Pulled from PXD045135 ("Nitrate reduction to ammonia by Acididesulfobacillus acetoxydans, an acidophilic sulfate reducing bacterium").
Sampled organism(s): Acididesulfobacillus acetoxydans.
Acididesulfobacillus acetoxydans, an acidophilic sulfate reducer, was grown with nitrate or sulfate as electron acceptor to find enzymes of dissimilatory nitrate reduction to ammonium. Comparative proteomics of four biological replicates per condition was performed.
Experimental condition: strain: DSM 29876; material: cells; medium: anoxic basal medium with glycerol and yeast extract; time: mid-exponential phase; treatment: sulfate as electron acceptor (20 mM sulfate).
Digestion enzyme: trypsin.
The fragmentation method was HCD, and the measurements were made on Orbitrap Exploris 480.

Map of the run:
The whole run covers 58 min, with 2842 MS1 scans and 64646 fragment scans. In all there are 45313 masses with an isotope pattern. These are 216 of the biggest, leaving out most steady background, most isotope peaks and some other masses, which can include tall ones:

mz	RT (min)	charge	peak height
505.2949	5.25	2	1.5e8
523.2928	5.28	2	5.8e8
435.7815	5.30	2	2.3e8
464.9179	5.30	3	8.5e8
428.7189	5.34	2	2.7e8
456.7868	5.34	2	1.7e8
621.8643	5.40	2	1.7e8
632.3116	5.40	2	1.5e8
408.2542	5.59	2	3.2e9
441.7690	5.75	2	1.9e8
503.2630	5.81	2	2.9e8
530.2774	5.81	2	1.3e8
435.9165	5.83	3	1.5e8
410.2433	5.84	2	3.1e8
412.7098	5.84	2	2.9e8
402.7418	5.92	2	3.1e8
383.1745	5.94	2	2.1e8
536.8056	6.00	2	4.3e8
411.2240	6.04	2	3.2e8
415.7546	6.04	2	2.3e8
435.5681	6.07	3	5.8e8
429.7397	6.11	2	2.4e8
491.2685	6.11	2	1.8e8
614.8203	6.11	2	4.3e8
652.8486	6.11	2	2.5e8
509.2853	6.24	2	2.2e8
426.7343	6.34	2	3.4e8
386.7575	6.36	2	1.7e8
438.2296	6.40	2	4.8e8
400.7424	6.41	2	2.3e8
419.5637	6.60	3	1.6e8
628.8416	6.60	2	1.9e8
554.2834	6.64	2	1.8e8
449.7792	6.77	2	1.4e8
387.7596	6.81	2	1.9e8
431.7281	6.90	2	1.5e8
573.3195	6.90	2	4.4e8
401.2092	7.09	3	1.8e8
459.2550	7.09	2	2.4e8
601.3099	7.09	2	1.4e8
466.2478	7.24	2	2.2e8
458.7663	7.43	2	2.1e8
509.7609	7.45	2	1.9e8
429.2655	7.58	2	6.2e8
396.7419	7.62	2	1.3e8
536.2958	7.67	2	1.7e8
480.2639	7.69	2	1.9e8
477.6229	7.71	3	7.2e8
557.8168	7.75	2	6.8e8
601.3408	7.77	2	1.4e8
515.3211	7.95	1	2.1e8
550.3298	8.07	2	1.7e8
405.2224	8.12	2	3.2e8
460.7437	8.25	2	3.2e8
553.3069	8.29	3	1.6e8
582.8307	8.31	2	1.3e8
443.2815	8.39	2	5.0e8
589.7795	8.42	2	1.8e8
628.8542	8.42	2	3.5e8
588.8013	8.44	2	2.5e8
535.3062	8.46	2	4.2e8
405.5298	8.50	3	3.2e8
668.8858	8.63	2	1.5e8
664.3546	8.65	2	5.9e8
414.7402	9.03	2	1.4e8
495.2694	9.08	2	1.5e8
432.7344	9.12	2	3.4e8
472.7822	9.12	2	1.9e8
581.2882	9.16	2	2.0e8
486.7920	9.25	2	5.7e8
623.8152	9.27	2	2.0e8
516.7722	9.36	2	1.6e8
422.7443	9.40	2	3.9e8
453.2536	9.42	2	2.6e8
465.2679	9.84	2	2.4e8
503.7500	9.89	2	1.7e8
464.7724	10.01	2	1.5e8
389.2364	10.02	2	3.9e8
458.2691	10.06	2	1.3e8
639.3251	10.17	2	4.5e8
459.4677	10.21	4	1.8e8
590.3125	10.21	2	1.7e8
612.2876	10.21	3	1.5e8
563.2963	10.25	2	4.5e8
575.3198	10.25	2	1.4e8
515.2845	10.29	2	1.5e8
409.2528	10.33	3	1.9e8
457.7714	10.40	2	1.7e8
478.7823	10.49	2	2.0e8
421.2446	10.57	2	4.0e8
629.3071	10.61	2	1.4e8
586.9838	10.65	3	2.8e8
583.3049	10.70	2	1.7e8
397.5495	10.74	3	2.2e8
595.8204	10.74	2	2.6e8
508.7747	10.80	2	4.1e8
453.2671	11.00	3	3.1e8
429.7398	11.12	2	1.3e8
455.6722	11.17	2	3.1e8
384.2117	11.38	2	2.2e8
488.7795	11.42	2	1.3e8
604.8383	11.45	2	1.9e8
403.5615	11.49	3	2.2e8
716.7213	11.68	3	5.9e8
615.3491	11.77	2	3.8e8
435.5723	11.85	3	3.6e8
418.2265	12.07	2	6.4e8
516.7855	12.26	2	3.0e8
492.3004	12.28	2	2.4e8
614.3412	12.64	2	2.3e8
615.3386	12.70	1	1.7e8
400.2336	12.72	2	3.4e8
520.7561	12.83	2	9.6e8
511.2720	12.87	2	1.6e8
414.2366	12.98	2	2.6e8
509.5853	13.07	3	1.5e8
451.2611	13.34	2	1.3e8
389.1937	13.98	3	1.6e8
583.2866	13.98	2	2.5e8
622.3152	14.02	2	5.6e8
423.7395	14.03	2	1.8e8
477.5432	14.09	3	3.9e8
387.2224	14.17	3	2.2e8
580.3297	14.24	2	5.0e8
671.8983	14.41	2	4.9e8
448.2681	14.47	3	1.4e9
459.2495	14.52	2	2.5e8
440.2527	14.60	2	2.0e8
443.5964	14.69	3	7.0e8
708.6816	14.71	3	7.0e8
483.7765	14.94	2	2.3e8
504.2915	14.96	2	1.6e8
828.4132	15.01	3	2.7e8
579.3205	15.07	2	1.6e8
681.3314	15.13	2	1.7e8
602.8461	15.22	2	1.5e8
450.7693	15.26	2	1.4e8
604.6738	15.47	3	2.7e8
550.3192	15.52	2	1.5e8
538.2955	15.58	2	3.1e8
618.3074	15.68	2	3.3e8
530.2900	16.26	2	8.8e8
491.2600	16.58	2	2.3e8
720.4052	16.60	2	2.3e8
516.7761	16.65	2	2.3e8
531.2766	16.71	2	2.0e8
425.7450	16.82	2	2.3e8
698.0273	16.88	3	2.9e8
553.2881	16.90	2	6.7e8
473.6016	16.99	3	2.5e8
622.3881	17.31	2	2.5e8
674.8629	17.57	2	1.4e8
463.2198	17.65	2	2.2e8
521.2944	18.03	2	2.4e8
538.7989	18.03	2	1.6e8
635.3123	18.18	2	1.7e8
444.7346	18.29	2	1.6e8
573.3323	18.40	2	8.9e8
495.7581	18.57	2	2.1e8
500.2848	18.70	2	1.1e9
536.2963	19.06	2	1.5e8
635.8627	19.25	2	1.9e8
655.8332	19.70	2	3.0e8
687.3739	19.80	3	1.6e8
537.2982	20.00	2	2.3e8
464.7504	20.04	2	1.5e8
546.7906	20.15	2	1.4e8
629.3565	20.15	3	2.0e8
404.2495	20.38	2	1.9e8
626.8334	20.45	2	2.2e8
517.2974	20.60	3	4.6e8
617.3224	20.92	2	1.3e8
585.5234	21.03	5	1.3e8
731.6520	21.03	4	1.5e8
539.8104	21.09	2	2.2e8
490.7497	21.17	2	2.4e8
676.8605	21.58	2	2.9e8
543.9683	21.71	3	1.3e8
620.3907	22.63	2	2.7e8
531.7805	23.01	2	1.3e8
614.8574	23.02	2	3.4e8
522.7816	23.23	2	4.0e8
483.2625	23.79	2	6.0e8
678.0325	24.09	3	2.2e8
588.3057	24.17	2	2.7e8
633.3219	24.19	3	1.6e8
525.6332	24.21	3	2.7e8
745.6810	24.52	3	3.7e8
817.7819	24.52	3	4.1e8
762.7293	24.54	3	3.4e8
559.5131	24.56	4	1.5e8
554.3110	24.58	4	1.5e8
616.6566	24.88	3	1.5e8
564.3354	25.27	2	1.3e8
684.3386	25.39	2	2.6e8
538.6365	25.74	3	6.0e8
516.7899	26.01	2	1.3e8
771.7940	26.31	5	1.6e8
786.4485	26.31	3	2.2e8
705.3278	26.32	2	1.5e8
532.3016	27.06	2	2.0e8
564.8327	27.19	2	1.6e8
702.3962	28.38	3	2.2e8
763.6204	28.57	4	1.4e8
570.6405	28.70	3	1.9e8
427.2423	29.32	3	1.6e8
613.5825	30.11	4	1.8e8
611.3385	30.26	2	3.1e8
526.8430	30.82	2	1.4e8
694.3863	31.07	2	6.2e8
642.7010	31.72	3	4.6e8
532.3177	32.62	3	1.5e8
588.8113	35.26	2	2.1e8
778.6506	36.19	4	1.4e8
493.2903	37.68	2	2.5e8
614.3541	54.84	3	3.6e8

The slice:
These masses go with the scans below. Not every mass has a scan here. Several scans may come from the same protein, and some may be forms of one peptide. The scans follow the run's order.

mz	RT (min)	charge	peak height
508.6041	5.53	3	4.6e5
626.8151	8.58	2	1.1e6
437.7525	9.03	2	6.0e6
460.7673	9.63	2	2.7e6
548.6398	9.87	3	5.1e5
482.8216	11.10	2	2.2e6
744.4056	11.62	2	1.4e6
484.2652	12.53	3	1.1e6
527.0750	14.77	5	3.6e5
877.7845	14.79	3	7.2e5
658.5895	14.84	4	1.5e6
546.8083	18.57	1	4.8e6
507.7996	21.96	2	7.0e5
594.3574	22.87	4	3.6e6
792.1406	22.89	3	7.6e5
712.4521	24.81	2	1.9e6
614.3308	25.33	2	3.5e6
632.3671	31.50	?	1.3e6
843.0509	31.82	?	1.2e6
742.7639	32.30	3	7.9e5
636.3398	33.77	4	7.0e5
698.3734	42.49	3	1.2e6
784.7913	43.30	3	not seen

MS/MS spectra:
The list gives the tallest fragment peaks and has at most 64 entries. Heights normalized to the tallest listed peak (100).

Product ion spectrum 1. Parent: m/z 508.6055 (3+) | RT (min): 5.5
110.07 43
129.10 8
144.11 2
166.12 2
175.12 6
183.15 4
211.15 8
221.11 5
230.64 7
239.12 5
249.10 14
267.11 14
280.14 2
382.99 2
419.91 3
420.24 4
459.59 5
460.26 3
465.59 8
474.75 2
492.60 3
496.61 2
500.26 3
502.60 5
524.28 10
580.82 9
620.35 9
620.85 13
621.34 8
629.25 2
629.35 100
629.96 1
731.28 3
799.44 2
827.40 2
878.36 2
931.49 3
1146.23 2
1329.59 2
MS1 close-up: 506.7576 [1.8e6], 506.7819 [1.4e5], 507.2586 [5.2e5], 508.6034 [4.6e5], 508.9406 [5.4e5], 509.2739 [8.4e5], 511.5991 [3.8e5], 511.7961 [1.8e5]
Candidate peptides:
- [Acetyl]-SHPLVSKTGDERR 99%
From: Tetratricopeptide repeat protein (DEACI_1935, A0A8S0WY42)
Peak annotations: 629.35 = y11^2, 110.07 = Imm-H, 267.11 = b2, 249.10 = b2-H2O, 620.85 = y11-NH3^2, 524.28 = y9^2, 620.35 = y11-H2O^2, 580.82 = y10^2, 211.15 = int PL, 465.59 = y12^3, 230.64 = y3^2, 175.12 = y1, 502.60 = precursor-H2O^3, 239.12 = a2, 183.15 = int PL-CO, 420.24 = y11^3+i, 460.26 = y3, 419.91 = y11^3, 931.49 = b9-H2O, 166.12 = y2^2, 474.75 = y8^2

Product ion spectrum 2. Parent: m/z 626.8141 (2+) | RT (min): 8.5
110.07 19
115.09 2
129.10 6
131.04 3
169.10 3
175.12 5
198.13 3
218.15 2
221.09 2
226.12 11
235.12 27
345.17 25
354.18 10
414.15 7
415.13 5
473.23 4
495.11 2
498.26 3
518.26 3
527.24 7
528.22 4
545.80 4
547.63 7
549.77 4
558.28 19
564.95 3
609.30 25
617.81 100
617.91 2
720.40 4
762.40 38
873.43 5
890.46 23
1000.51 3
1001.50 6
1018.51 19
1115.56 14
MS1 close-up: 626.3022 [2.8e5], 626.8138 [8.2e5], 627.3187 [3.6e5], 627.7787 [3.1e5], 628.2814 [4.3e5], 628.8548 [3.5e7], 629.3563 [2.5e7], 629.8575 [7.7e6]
Candidate peptides:
- HPQQPFGSAAGR 99%
From: ATP-dependent helicase/nuclease subunit A (addA, A0A8S0XXK1)
Peak annotations: 617.81 = precursor-H2O^2, 762.40 = y8, 235.12 = b2, 345.17 = b3-H2O, 890.46 = y9, 1018.51 = y10, 558.28 = y11^2, 110.07 = Imm-H, 1115.56 = y11, 226.12 = int PQ, 354.18 = int PQQ, 1001.50 = y10-NH3, 873.43 = y9-NH3, 175.12 = y1, 473.23 = b4-H2O, 549.77 = y11-NH3^2, 1000.51 = y10-H2O, 198.13 = int PQ-CO

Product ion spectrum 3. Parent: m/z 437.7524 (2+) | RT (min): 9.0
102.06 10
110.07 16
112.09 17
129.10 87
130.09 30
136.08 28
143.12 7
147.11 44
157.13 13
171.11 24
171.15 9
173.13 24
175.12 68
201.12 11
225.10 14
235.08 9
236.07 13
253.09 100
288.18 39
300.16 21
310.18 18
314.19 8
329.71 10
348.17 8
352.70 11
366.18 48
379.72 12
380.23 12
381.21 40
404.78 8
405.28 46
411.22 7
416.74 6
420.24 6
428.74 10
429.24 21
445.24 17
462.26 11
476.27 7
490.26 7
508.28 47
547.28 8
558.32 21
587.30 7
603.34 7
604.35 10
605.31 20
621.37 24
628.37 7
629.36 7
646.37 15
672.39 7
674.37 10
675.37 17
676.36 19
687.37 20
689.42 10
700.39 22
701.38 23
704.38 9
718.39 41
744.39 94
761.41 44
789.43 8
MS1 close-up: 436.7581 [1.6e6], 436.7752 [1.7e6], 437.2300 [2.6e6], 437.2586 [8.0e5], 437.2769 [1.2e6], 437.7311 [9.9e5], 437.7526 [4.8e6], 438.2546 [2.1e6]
Candidate peptides:
- IGEIMRR 98%
From: CBS domain protein (DEACI_1908, A0A8S0WND8)
Peak annotations: 744.39 = y6-NH3, 175.12 = y1, 761.41 = y6, 381.21 = y6^2, 288.18 = y4^2, 171.11 = b2, 700.39 = b6, 429.24 = precursor-NH3^2, 558.32 = y4-NH3, 300.16 = b3, 687.37 = y5-NH3, 112.09 = Imm-R-NH3, 445.24 = y3-NH3, 462.26 = y3, 352.70 = y5^2, 102.06 = Imm-E, 428.74 = precursor-H2O^2, 314.19 = y2-NH3, 143.12 = a2, 672.39 = a6
Likely co-fragmented peptide: DHIPTYK, charge 2, m/z 437.23; its peaks: 147.11 = y1, 253.09 = b2, 310.18 = y2, 366.18 = b3, 411.22 = y3, 508.28 = y4, 621.37 = y5

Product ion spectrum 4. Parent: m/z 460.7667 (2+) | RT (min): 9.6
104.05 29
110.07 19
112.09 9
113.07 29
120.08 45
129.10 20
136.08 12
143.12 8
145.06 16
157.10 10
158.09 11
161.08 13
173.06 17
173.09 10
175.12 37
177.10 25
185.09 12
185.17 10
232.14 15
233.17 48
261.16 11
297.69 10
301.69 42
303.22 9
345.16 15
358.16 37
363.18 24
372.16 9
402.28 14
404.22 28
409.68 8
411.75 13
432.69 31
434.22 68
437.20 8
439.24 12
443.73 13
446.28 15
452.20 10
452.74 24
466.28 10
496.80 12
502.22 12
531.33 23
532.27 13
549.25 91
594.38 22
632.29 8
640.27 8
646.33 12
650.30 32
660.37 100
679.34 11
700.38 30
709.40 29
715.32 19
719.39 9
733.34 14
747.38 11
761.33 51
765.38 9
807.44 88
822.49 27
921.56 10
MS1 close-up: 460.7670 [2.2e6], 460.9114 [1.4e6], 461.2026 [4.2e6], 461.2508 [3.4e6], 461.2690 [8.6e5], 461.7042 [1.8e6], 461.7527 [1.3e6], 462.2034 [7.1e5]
Candidate peptides:
- IFEEVRK 95%
From: UvrABC system protein A (uvrA, A0A8S0Y1N1)
Peak annotations: 660.37 = y5, 807.44 = y6, 233.17 = a2, 120.08 = Imm-F, 358.16 = int EEV, 404.22 = y6^2, 531.33 = y4, 129.10 = y1-H2O, 402.28 = y3, 261.16 = b2, 112.09 = Imm-R-NH3, 303.22 = y2
Likely co-fragmented peptide: DGDTAVIDYRKK, charge 3, m/z 460.91; its peaks: 173.06 = b2, 594.38 = y4, 709.40 = y5, 822.49 = y6, 921.56 = y7

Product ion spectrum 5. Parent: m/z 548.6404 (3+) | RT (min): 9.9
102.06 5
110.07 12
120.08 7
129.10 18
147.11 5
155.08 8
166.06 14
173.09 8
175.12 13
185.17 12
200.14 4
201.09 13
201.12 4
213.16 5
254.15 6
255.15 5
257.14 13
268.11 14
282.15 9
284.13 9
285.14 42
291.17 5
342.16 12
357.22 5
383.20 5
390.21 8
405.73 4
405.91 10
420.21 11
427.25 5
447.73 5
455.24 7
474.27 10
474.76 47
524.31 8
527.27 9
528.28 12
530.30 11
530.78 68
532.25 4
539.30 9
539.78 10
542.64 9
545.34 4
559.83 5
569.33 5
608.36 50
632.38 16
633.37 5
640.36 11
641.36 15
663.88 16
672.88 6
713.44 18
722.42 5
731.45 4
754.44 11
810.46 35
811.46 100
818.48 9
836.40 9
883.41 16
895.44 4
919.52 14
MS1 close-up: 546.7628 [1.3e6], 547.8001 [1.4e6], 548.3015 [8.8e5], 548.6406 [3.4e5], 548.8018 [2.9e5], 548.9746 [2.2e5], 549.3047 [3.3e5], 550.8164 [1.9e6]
Candidate peptides:
- EAVEPAKTSVSELKR 99%
From: ATP-dependent helicase/nuclease subunit A (addA, A0A8S0XXK1)
Peak annotations: 608.36 = y11^2, 713.44 = y6-H2O, 632.38 = y5, 663.88 = y12-H2O^2, 919.52 = y8, 175.12 = y1, 201.09 = b2, 542.64 = precursor-H2O^3, 818.48 = y7, 282.15 = b3-H2O, 173.09 = a2, 524.31 = y9^2, 672.88 = y12^2, 559.83 = y10^2, 357.22 = y6-H2O^2, 102.06 = a1, 722.42 = y13^2, 545.34 = y4, 731.45 = y6, 200.14 = y3-NH3^2
Likely co-fragmented peptide: FHGLLHSGAR, charge 2, m/z 547.80; its peaks: 285.14 = b2, 342.16 = b3, 390.21 = y4, 455.24 = b4, 527.27 = y5, 640.36 = y6, 810.46 = y8

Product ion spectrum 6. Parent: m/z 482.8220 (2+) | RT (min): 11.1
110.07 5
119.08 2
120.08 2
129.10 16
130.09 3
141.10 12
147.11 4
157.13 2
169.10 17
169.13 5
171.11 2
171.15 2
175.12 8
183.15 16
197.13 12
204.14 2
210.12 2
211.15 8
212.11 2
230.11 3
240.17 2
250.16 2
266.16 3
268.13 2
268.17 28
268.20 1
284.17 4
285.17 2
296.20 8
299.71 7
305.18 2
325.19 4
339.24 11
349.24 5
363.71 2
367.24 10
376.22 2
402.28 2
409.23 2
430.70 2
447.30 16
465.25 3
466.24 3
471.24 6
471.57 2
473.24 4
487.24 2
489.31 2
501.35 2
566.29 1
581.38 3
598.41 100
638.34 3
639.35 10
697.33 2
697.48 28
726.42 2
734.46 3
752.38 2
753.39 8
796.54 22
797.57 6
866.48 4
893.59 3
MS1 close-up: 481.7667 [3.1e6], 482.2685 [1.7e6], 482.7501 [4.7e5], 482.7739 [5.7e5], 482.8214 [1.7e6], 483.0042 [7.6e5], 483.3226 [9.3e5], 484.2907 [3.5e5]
Candidate peptides:
- APVVPVKVR 99%
From: 1-acyl-sn-glycerol-3-phosphate acyltransferase (DEACI_2599, A0A8S0VXL7)
Peak annotations: 598.41 = y5, 268.17 = b3, 697.48 = y6, 796.54 = y7, 169.10 = b2, 447.30 = y8^2, 197.13 = int PV, 141.10 = a2, 339.24 = a4, 367.24 = b4, 296.20 = int PVV, 175.12 = y1, 299.71 = y5^2, 169.13 = int PV-CO, 349.24 = y6^2, 893.59 = y8, 581.38 = y5-NH3, 250.16 = b3-H2O, 240.17 = a3, 402.28 = y3, 501.35 = y4

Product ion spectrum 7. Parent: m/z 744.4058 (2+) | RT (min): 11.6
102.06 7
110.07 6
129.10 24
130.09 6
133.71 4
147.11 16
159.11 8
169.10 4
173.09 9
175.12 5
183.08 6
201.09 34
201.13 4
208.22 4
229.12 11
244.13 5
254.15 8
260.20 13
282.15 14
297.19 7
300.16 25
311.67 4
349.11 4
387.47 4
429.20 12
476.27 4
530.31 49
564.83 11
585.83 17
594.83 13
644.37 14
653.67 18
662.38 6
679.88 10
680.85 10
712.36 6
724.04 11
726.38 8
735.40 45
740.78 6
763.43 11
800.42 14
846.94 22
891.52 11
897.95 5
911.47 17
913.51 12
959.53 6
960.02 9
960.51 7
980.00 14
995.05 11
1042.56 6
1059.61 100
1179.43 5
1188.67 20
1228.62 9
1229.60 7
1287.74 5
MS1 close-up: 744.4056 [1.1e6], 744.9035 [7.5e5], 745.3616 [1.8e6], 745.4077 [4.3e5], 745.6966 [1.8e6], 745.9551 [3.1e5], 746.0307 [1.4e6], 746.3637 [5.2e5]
Compared with scan 5, the neutral mass is about 156.10 Da lighter. Recurring here: scan 5's b2. Shifted by that mass, divided by the ion's charge: that scan's y5 to 476.27 (y4 here), y7 to 662.38 (y6 here), y8 to 763.43 (y7 here), y11^2 to 530.31 (y10^2 here), y12^2 to 594.83 (y11^2 here).
Candidate peptides:
- EAVEPAKTSVSELK 99%
From: ATP-dependent helicase/nuclease subunit A (addA, A0A8S0XXK1)
Peak annotations: 1059.61 = y10, 530.31 = y10^2, 735.40 = precursor-H2O^2, 201.09 = b2, 300.16 = b3, 129.10 = y1-H2O, 1188.67 = y11, 585.83 = y11-H2O^2, 147.11 = y1, 282.15 = b3-H2O, 644.37 = y12^2, 594.83 = y11^2, 260.20 = y2, 429.20 = b4, 229.12 = int VE, 891.52 = y8, 763.43 = y7, 679.88 = y13^2, 1228.62 = b12, 173.09 = a2, 297.19 = int PAK, 102.06 = a1, 130.09 = y1-NH3, 183.08 = b2-H2O, 662.38 = y6, 1287.74 = y12, 476.27 = y4, 201.13 = int VE-CO, 169.10 = int PA

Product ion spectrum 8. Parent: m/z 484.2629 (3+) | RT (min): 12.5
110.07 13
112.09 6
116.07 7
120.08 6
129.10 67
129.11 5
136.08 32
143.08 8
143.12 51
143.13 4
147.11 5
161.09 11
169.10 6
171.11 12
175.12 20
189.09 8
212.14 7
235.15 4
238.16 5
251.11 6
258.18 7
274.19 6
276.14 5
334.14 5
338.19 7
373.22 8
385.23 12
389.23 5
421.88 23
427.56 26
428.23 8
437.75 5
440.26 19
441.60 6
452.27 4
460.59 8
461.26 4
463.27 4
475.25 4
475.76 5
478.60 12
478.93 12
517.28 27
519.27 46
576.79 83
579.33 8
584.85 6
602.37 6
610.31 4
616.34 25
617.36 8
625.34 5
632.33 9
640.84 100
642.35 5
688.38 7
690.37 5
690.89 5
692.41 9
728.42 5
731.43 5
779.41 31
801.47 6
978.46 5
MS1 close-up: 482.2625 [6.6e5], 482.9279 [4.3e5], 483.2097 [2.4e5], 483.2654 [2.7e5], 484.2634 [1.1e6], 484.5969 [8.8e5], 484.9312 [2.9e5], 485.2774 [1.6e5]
Candidate peptides:
- AVKDYETEIARR 99%
From: ATP-dependent helicase/nuclease subunit A (addA, A0A8S0XXK1)
Peak annotations: 640.84 = y10^2, 576.79 = y9^2, 143.12 = a2, 519.27 = y8^2, 136.08 = Imm-Y, 427.56 = y10^3, 175.12 = y1, 171.11 = b2, 632.33 = y10-NH3^2, 460.59 = y11^3, 373.22 = y6^2, 258.18 = y4^2, 112.09 = Imm-R-NH3, 690.37 = y11^2, 437.75 = y7^2, 129.11 = Imm-R

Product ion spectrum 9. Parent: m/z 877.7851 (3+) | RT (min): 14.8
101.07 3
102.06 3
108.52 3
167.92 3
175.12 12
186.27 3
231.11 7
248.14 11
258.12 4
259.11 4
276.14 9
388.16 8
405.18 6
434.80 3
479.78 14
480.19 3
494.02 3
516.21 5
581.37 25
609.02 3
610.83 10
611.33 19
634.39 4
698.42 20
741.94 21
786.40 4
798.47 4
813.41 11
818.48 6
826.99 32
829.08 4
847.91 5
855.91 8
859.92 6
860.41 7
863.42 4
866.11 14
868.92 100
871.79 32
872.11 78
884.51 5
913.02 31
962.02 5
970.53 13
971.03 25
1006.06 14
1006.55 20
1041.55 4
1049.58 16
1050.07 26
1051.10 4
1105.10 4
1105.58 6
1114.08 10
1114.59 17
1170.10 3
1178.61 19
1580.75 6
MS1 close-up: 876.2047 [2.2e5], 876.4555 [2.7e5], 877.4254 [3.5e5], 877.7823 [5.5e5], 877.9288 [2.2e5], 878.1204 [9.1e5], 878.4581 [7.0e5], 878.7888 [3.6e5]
Candidate peptides:
- QFEESADGDGLSPHPGAARPVLRPK 99%
From: ATP-dependent helicase/nuclease subunit A (addA, A0A8S0XXK1)
Peak annotations: 872.11 = precursor-NH3^3, 826.99 = y16^2, 871.79 = precursor-H2O^3, 913.02 = y18^2, 971.03 = y19^2+i, 581.37 = y11^2, 741.94 = y14^2, 1006.55 = y20^2+i, 698.42 = y13^2, 1178.61 = y23^2, 1114.59 = y22^2+i, 1049.58 = y21^2, 1006.06 = y20^2, 970.53 = y19^2, 248.14 = a2, 1114.08 = y22^2, 276.14 = b2, 388.16 = b3-NH3, 818.48 = y16-NH3^2, 405.18 = b3, 1105.58 = y22-NH3^2, 962.02 = y19-NH3^2, 516.21 = b4-H2O, 884.51 = y17^2, 1105.10 = y22-H2O^2, 259.11 = b2-NH3, 798.47 = y15^2, 258.12 = b2-H2O, 1170.10 = y23-NH3^2, 102.06 = Imm-E, 101.07 = a1

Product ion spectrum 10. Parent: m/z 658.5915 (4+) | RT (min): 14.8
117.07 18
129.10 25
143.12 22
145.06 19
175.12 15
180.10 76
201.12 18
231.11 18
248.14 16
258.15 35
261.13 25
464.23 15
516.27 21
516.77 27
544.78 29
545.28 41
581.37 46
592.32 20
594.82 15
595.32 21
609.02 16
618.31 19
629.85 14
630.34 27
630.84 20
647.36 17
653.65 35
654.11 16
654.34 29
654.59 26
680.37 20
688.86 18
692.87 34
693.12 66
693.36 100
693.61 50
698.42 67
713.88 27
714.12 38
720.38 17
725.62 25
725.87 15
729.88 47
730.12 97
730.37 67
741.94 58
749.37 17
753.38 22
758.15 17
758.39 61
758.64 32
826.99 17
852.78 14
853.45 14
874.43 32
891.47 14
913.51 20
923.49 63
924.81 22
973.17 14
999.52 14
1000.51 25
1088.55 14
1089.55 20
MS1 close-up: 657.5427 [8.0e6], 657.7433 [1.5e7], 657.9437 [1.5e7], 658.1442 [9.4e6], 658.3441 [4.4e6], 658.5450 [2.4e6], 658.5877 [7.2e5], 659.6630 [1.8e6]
Same neutral mass as scan 9, at another charge and at about the same time. Recurring here: that scan's y11^2, y13^2, y14^2 and y16^2.
Candidate peptides:
- QFEESADGDGLSPHPGAARPVLRPK 90%
From: ATP-dependent helicase/nuclease subunit A (addA, A0A8S0XXK1)
Peak annotations: 698.42 = y13^2, 741.94 = y14^2, 581.37 = y11^2, 654.34 = precursor-NH3^4, 654.59 = precursor-NH3^4+i, 129.10 = y1-H2O, 647.36 = y19^3, 826.99 = y16^2, 609.02 = y18^3, 248.14 = a2

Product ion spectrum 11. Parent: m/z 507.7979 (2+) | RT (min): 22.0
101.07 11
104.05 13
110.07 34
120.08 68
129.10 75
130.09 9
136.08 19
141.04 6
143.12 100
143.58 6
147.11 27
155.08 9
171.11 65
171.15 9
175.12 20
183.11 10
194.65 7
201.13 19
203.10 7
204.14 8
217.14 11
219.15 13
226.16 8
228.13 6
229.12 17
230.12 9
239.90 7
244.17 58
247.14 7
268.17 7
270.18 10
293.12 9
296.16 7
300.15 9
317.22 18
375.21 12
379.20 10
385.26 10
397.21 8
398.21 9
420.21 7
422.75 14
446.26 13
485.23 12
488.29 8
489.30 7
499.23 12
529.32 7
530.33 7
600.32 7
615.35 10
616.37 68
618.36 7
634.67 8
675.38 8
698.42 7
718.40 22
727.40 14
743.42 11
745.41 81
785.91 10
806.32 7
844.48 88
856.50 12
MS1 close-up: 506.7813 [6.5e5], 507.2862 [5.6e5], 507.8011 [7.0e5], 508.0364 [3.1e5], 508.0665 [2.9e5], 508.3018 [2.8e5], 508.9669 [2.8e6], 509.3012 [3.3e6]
Candidate peptides:
- AVVEGLELGK 99%
From: PD-(D/E)XK nuclease family transposase (DEACI_2070, A0A8S0W5I3)
Peak annotations: 143.12 = a2, 844.48 = y8, 745.41 = y7, 129.10 = y1-H2O, 616.37 = y6, 171.11 = b2, 147.11 = y1, 201.13 = int VE-CO, 317.22 = y3, 229.12 = int VE, 727.40 = y7-H2O, 422.75 = y8^2, 446.26 = y4, 270.18 = b3, 300.15 = int EGL, 130.09 = y1-NH3, 204.14 = y2

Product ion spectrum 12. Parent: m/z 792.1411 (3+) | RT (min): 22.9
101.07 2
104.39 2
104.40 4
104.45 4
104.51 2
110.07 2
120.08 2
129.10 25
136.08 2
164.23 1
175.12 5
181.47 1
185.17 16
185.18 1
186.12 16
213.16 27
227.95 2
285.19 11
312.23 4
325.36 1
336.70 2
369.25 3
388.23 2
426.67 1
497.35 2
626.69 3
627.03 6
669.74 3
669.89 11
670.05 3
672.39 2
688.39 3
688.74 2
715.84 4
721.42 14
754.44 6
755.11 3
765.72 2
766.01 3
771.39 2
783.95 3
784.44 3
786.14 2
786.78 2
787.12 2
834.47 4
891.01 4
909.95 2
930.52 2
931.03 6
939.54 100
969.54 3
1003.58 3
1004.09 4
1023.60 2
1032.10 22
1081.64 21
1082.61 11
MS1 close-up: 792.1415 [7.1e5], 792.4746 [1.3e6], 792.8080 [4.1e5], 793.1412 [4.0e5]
Candidate peptides:
- LVVGKPLTLDQLKAPEGVANRR 90%
From: 1-acyl-sn-glycerol-3-phosphate acyltransferase (DEACI_2599, A0A8S0VXL7)
Peak annotations: 939.54 = y17^2, 213.16 = b2, 1032.10 = y19^2, 1081.64 = y20^2, 185.17 = a2, 186.12 = int GK, 721.42 = y20^3, 285.19 = int VGK, 669.89 = y12^2, 931.03 = y17-NH3^2, 754.44 = y21^3, 175.12 = y1, 312.23 = b3, 834.47 = y15^2, 891.01 = y16^2, 369.25 = b4, 1003.58 = y18^2, 783.95 = y14^2, 969.54 = y9, 497.35 = b5, 672.39 = y6, 930.52 = y17-H2O^2, 1023.60 = y19-NH3^2, 786.14 = precursor-H2O^3, 336.70 = y6^2, 101.07 = Imm-Q

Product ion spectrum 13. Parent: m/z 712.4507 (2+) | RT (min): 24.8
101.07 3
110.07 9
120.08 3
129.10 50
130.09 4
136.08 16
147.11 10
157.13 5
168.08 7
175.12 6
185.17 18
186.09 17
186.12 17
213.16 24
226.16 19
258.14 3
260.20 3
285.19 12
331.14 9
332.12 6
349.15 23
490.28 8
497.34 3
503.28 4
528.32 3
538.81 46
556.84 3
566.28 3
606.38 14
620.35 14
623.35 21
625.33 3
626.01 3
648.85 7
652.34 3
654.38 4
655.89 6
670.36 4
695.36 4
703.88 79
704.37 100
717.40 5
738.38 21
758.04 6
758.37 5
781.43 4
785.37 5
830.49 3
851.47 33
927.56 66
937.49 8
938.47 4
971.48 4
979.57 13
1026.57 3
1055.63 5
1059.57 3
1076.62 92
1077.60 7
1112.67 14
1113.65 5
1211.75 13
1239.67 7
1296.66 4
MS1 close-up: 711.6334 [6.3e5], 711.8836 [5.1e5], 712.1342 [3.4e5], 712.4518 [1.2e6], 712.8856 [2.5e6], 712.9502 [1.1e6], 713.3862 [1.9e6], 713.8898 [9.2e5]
Against scan 12, the neutral mass is about 950.51 Da lighter. Shared peaks include scan 12's b2 and b5. Moved by the same mass, divided by the ion's charge: scan 12's y18^2 to 528.32 (y9^2 here), y19^2 to 556.84 (y10^2 here), y20^2 to 606.38 (y11^2 here).
Candidate peptides:
- LVVGKPLTLDQLK 99%
From: 1-acyl-sn-glycerol-3-phosphate acyltransferase (DEACI_2599, A0A8S0VXL7)
Peak annotations: 927.56 = y8, 129.10 = y1-H2O, 213.16 = b2, 185.17 = a2, 606.38 = y11^2, 1112.67 = y10, 1211.75 = y11, 147.11 = y1, 655.89 = y12^2, 1055.63 = y9, 717.40 = y6, 130.09 = y1-NH3, 503.28 = y4, 101.07 = Imm-Q, 260.20 = y2, 528.32 = y9^2, 497.34 = b5, 556.84 = y10^2, 830.49 = y7

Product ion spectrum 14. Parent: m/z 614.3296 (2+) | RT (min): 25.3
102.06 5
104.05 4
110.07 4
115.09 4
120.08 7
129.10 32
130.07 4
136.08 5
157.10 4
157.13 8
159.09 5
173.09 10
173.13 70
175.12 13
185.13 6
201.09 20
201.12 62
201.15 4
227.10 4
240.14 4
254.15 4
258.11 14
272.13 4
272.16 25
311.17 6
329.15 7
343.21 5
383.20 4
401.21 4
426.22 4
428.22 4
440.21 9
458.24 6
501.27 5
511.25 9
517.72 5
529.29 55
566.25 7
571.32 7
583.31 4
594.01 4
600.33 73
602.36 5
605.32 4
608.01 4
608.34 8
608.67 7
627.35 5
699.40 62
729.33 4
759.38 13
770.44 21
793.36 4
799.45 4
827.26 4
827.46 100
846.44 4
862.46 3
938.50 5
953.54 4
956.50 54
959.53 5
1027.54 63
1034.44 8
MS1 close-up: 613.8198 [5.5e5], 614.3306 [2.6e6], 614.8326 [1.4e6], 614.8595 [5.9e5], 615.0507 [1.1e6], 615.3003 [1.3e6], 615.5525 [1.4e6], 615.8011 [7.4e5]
Candidate peptides:
- SLAEGAVAPWAR 99%
From: UvrABC system protein A (uvrA, A0A8S0Y1N1)
Peak annotations: 827.46 = y8, 600.33 = y5, 173.13 = a2, 1027.54 = y10, 699.40 = y6, 201.12 = b2, 529.29 = y4, 956.50 = y9, 272.16 = b3, 770.44 = y7, 201.09 = int AE, 258.11 = int AEG, 175.12 = y1, 173.09 = int AE-CO, 440.21 = b5-H2O, 511.25 = b6-H2O, 157.13 = int LA-CO, 329.15 = int AEGA, 185.13 = int LA, 102.06 = Imm-E, 159.09 = Imm-W, 401.21 = b4, 605.32 = precursor-H2O^2, 254.15 = b3-H2O, 383.20 = b4-H2O
Likely co-fragmented peptide: IHDTEHWDPPATGAGIGMIDAPR, charge 4, m/z 615.05; its peaks: 343.21 = y3, 458.24 = y4, 571.32 = y5, 759.38 = y7, 1034.44 = b8

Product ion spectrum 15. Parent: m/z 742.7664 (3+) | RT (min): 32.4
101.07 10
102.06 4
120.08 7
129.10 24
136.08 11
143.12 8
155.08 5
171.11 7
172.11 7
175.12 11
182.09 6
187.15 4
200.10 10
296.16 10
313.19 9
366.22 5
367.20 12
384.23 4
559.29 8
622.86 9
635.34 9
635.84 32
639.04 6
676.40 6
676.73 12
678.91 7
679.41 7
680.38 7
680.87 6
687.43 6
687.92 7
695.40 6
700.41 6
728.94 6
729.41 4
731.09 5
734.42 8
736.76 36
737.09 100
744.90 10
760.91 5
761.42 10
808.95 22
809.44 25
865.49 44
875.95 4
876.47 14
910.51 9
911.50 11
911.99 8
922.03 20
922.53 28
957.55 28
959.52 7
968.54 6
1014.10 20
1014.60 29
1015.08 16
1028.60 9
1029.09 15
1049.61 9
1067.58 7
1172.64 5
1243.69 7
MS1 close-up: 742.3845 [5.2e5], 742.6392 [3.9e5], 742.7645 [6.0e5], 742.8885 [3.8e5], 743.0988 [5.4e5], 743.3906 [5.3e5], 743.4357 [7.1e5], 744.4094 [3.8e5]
Candidate peptides:
- QALAILKEDRVLGLFPEGTR 99%
From: 1-acyl-sn-glycerol-3-phosphate acyltransferase (DEACI_2599, A0A8S0VXL7)
Peak annotations: 737.09 = precursor-NH3^3, 865.49 = y15^2, 736.76 = precursor-H2O^3, 1014.60 = y18^2+i, 957.55 = y17^2, 922.53 = y16^2+i, 808.95 = y14^2, 922.03 = y16^2, 1014.10 = y18^2, 876.47 = y8, 676.73 = y18^3+i, 367.20 = b4-NH3, 175.12 = y1, 744.90 = y13^2, 296.16 = b3-NH3, 200.10 = b2, 101.07 = a1, 313.19 = b3, 622.86 = y11^2, 1049.61 = y19^2, 559.29 = y5, 143.12 = int LG-CO, 172.11 = a2, 680.38 = y12^2, 171.11 = int LG, 120.08 = Imm-F, 182.09 = b2-H2O, 676.40 = y18^3, 366.22 = b4-H2O, 102.06 = Imm-E, 384.23 = b4

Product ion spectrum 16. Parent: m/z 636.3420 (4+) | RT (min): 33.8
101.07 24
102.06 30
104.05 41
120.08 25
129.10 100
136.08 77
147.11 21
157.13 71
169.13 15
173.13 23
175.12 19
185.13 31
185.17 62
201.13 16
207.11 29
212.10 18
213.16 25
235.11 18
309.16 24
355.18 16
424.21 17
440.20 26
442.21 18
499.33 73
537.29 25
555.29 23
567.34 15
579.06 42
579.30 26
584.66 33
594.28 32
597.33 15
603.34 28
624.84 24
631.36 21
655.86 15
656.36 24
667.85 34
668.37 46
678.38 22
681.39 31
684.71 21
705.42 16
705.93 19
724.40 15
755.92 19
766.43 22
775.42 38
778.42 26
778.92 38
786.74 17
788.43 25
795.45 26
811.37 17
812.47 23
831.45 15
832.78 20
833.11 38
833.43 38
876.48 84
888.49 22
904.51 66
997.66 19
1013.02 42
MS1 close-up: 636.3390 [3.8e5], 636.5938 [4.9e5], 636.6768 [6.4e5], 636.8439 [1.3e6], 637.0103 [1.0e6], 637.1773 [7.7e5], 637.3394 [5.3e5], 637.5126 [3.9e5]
Candidate peptides:
- AISFVGSEPVAEYIYKTAAANGKR 90%
From: methylmalonate-semialdehyde dehydrogenase (CoA acylating) (DEACI_1159, A0A8S0Y2B4)
Peak annotations: 876.48 = y16^2, 136.08 = Imm-Y, 157.13 = a2, 1013.02 = y19^2, 778.92 = y14^2+i, 584.66 = y16^3, 185.13 = b2, 102.06 = Imm-E, 778.42 = y14^2, 120.08 = Imm-F, 788.43 = y8, 678.38 = y12^2, 175.12 = y1, 786.74 = y22^3

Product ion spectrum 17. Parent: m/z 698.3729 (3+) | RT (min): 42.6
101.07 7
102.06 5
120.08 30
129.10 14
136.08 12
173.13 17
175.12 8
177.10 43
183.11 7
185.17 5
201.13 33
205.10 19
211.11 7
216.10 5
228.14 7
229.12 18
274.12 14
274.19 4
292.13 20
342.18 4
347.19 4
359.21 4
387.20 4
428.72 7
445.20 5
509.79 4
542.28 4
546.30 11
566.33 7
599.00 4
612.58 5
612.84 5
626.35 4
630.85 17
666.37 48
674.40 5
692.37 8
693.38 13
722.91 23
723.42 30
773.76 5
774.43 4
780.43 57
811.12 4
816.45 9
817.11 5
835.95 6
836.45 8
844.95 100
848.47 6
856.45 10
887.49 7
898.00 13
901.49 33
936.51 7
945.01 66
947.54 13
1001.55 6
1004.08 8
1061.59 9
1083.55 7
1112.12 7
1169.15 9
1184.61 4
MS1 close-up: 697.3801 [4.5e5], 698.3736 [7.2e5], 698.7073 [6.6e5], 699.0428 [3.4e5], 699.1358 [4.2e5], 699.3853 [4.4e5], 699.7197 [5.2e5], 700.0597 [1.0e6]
Candidate peptides:
- GFSLEDIAEITGLSRETVR 99%
From: PD-(D/E)XK nuclease family transposase (DEACI_2070, A0A8S0W5I3)
Peak annotations: 844.95 = y15^2, 945.01 = y17^2, 780.43 = y14^2, 666.37 = y12^2, 177.10 = a2, 901.49 = y16^2, 201.13 = int SL, 120.08 = Imm-F, 723.42 = y13^2+i, 722.91 = y13^2, 292.13 = b3, 205.10 = b2, 229.12 = int DI, 630.85 = y11^2, 173.13 = int SL-CO, 274.12 = b3-H2O, 175.12 = y1, 836.45 = y15-H2O^2+i, 692.37 = precursor-H2O^3, 936.51 = y17-NH3^2, 566.33 = y10^2, 183.11 = int SL-H2O, 835.95 = y15-H2O^2, 1001.55 = y9-NH3, 445.20 = int SLED, 102.06 = Imm-E, 509.79 = y9^2, 387.20 = int RET, 274.19 = y2

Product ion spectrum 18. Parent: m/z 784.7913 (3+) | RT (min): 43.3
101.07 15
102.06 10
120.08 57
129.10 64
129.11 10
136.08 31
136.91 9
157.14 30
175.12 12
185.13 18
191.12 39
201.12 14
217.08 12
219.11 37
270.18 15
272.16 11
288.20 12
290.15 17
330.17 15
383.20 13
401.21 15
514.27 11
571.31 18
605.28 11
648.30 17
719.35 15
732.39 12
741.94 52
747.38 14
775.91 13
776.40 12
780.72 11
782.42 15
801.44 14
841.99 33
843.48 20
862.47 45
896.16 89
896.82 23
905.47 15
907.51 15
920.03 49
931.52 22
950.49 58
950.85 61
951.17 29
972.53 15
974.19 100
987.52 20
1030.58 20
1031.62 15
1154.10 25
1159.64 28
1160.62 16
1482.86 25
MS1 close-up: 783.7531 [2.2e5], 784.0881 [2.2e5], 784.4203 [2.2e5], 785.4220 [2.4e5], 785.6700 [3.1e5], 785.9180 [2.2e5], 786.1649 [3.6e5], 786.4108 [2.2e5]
Candidate peptides:
- ALSELGVLSPLLEVDLTKGEIR 99%
From: NAD synthase (DEACI_2545, A0A8S0Y3A7)
Peak annotations: 741.94 = y13^2, 920.03 = y17^2, 841.99 = y15^2, 157.14 = a2, 1159.64 = y10, 1482.86 = y13, 185.13 = b2, 571.31 = b6, 270.18 = int LGV, 330.17 = int LSE, 401.21 = b4, 383.20 = b4-H2O, 175.12 = y1, 288.20 = y2, 272.16 = b3, 102.06 = Imm-E, 129.11 = Imm-R

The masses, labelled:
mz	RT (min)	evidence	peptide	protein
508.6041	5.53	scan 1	[Acetyl]-SHPLVSKTGDERR	Tetratricopeptide repeat protein (A0A8S0WY42)
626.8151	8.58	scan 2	HPQQPFGSAAGR	addA
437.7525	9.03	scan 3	IGEIMRR	CBS domain protein (A0A8S0WND8)
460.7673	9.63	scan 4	IFEEVRK	uvrA
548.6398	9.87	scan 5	EAVEPAKTSVSELKR	addA
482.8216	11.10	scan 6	APVVPVKVR	1-acyl-sn-glycerol-3-phosphate acyltransferase (A0A8S0VXL7)
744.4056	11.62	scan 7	EAVEPAKTSVSELK	addA
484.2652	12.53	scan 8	AVKDYETEIARR	addA
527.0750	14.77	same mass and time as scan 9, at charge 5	QFEESADGDGLSPHPGAARPVLRPK	addA
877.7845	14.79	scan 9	QFEESADGDGLSPHPGAARPVLRPK	addA
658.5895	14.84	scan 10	QFEESADGDGLSPHPGAARPVLRPK	addA
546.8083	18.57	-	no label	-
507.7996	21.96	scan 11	AVVEGLELGK	PD-(D/E)XK nuclease family transposase (A0A8S0W5I3)
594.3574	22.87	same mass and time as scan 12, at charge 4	LVVGKPLTLDQLKAPEGVANRR	1-acyl-sn-glycerol-3-phosphate acyltransferase (A0A8S0VXL7)
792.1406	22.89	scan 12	LVVGKPLTLDQLKAPEGVANRR	1-acyl-sn-glycerol-3-phosphate acyltransferase (A0A8S0VXL7)
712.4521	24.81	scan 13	LVVGKPLTLDQLK	1-acyl-sn-glycerol-3-phosphate acyltransferase (A0A8S0VXL7)
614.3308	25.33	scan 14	SLAEGAVAPWAR	uvrA
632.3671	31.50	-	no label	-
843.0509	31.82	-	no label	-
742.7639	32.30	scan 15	QALAILKEDRVLGLFPEGTR	1-acyl-sn-glycerol-3-phosphate acyltransferase (A0A8S0VXL7)
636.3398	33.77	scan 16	AISFVGSEPVAEYIYKTAAANGKR	methylmalonate-semialdehyde dehydrogenase (CoA acylating) (A0A8S0Y2B4)
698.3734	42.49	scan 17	GFSLEDIAEITGLSRETVR	PD-(D/E)XK nuclease family transposase (A0A8S0W5I3)
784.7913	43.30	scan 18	ALSELGVLSPLLEVDLTKGEIR	NAD synthase (A0A8S0Y3A7)

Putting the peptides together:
- Scans 2, 5, 7, 8, 9 and 10: 5 peptides of ATP-dependent helicase/nuclease subunit A (addA, A0A8S0XXK1). These scans cover residues 1043-1054, 1205-1216, 1226-1240 and 1242-1266 of its 1493 residues.
- Scans 4 and 14: 2 peptides of UvrABC system protein A (uvrA, A0A8S0Y1N1). These scans cover residues 167-173 and 300-311 of its 941 residues.
- Scans 6, 12, 13 and 15: 4 peptides of 1-acyl-sn-glycerol-3-phosphate acyltransferase (DEACI_2599, A0A8S0VXL7). These scans cover residues 95-114, 136-144 and 159-180 of its 194 residues.
- Scans 11 and 17: 2 peptides of PD-(D/E)XK nuclease family transposase (DEACI_2070, A0A8S0W5I3). These scans cover residues 95-104 and 271-289 of its 295 residues.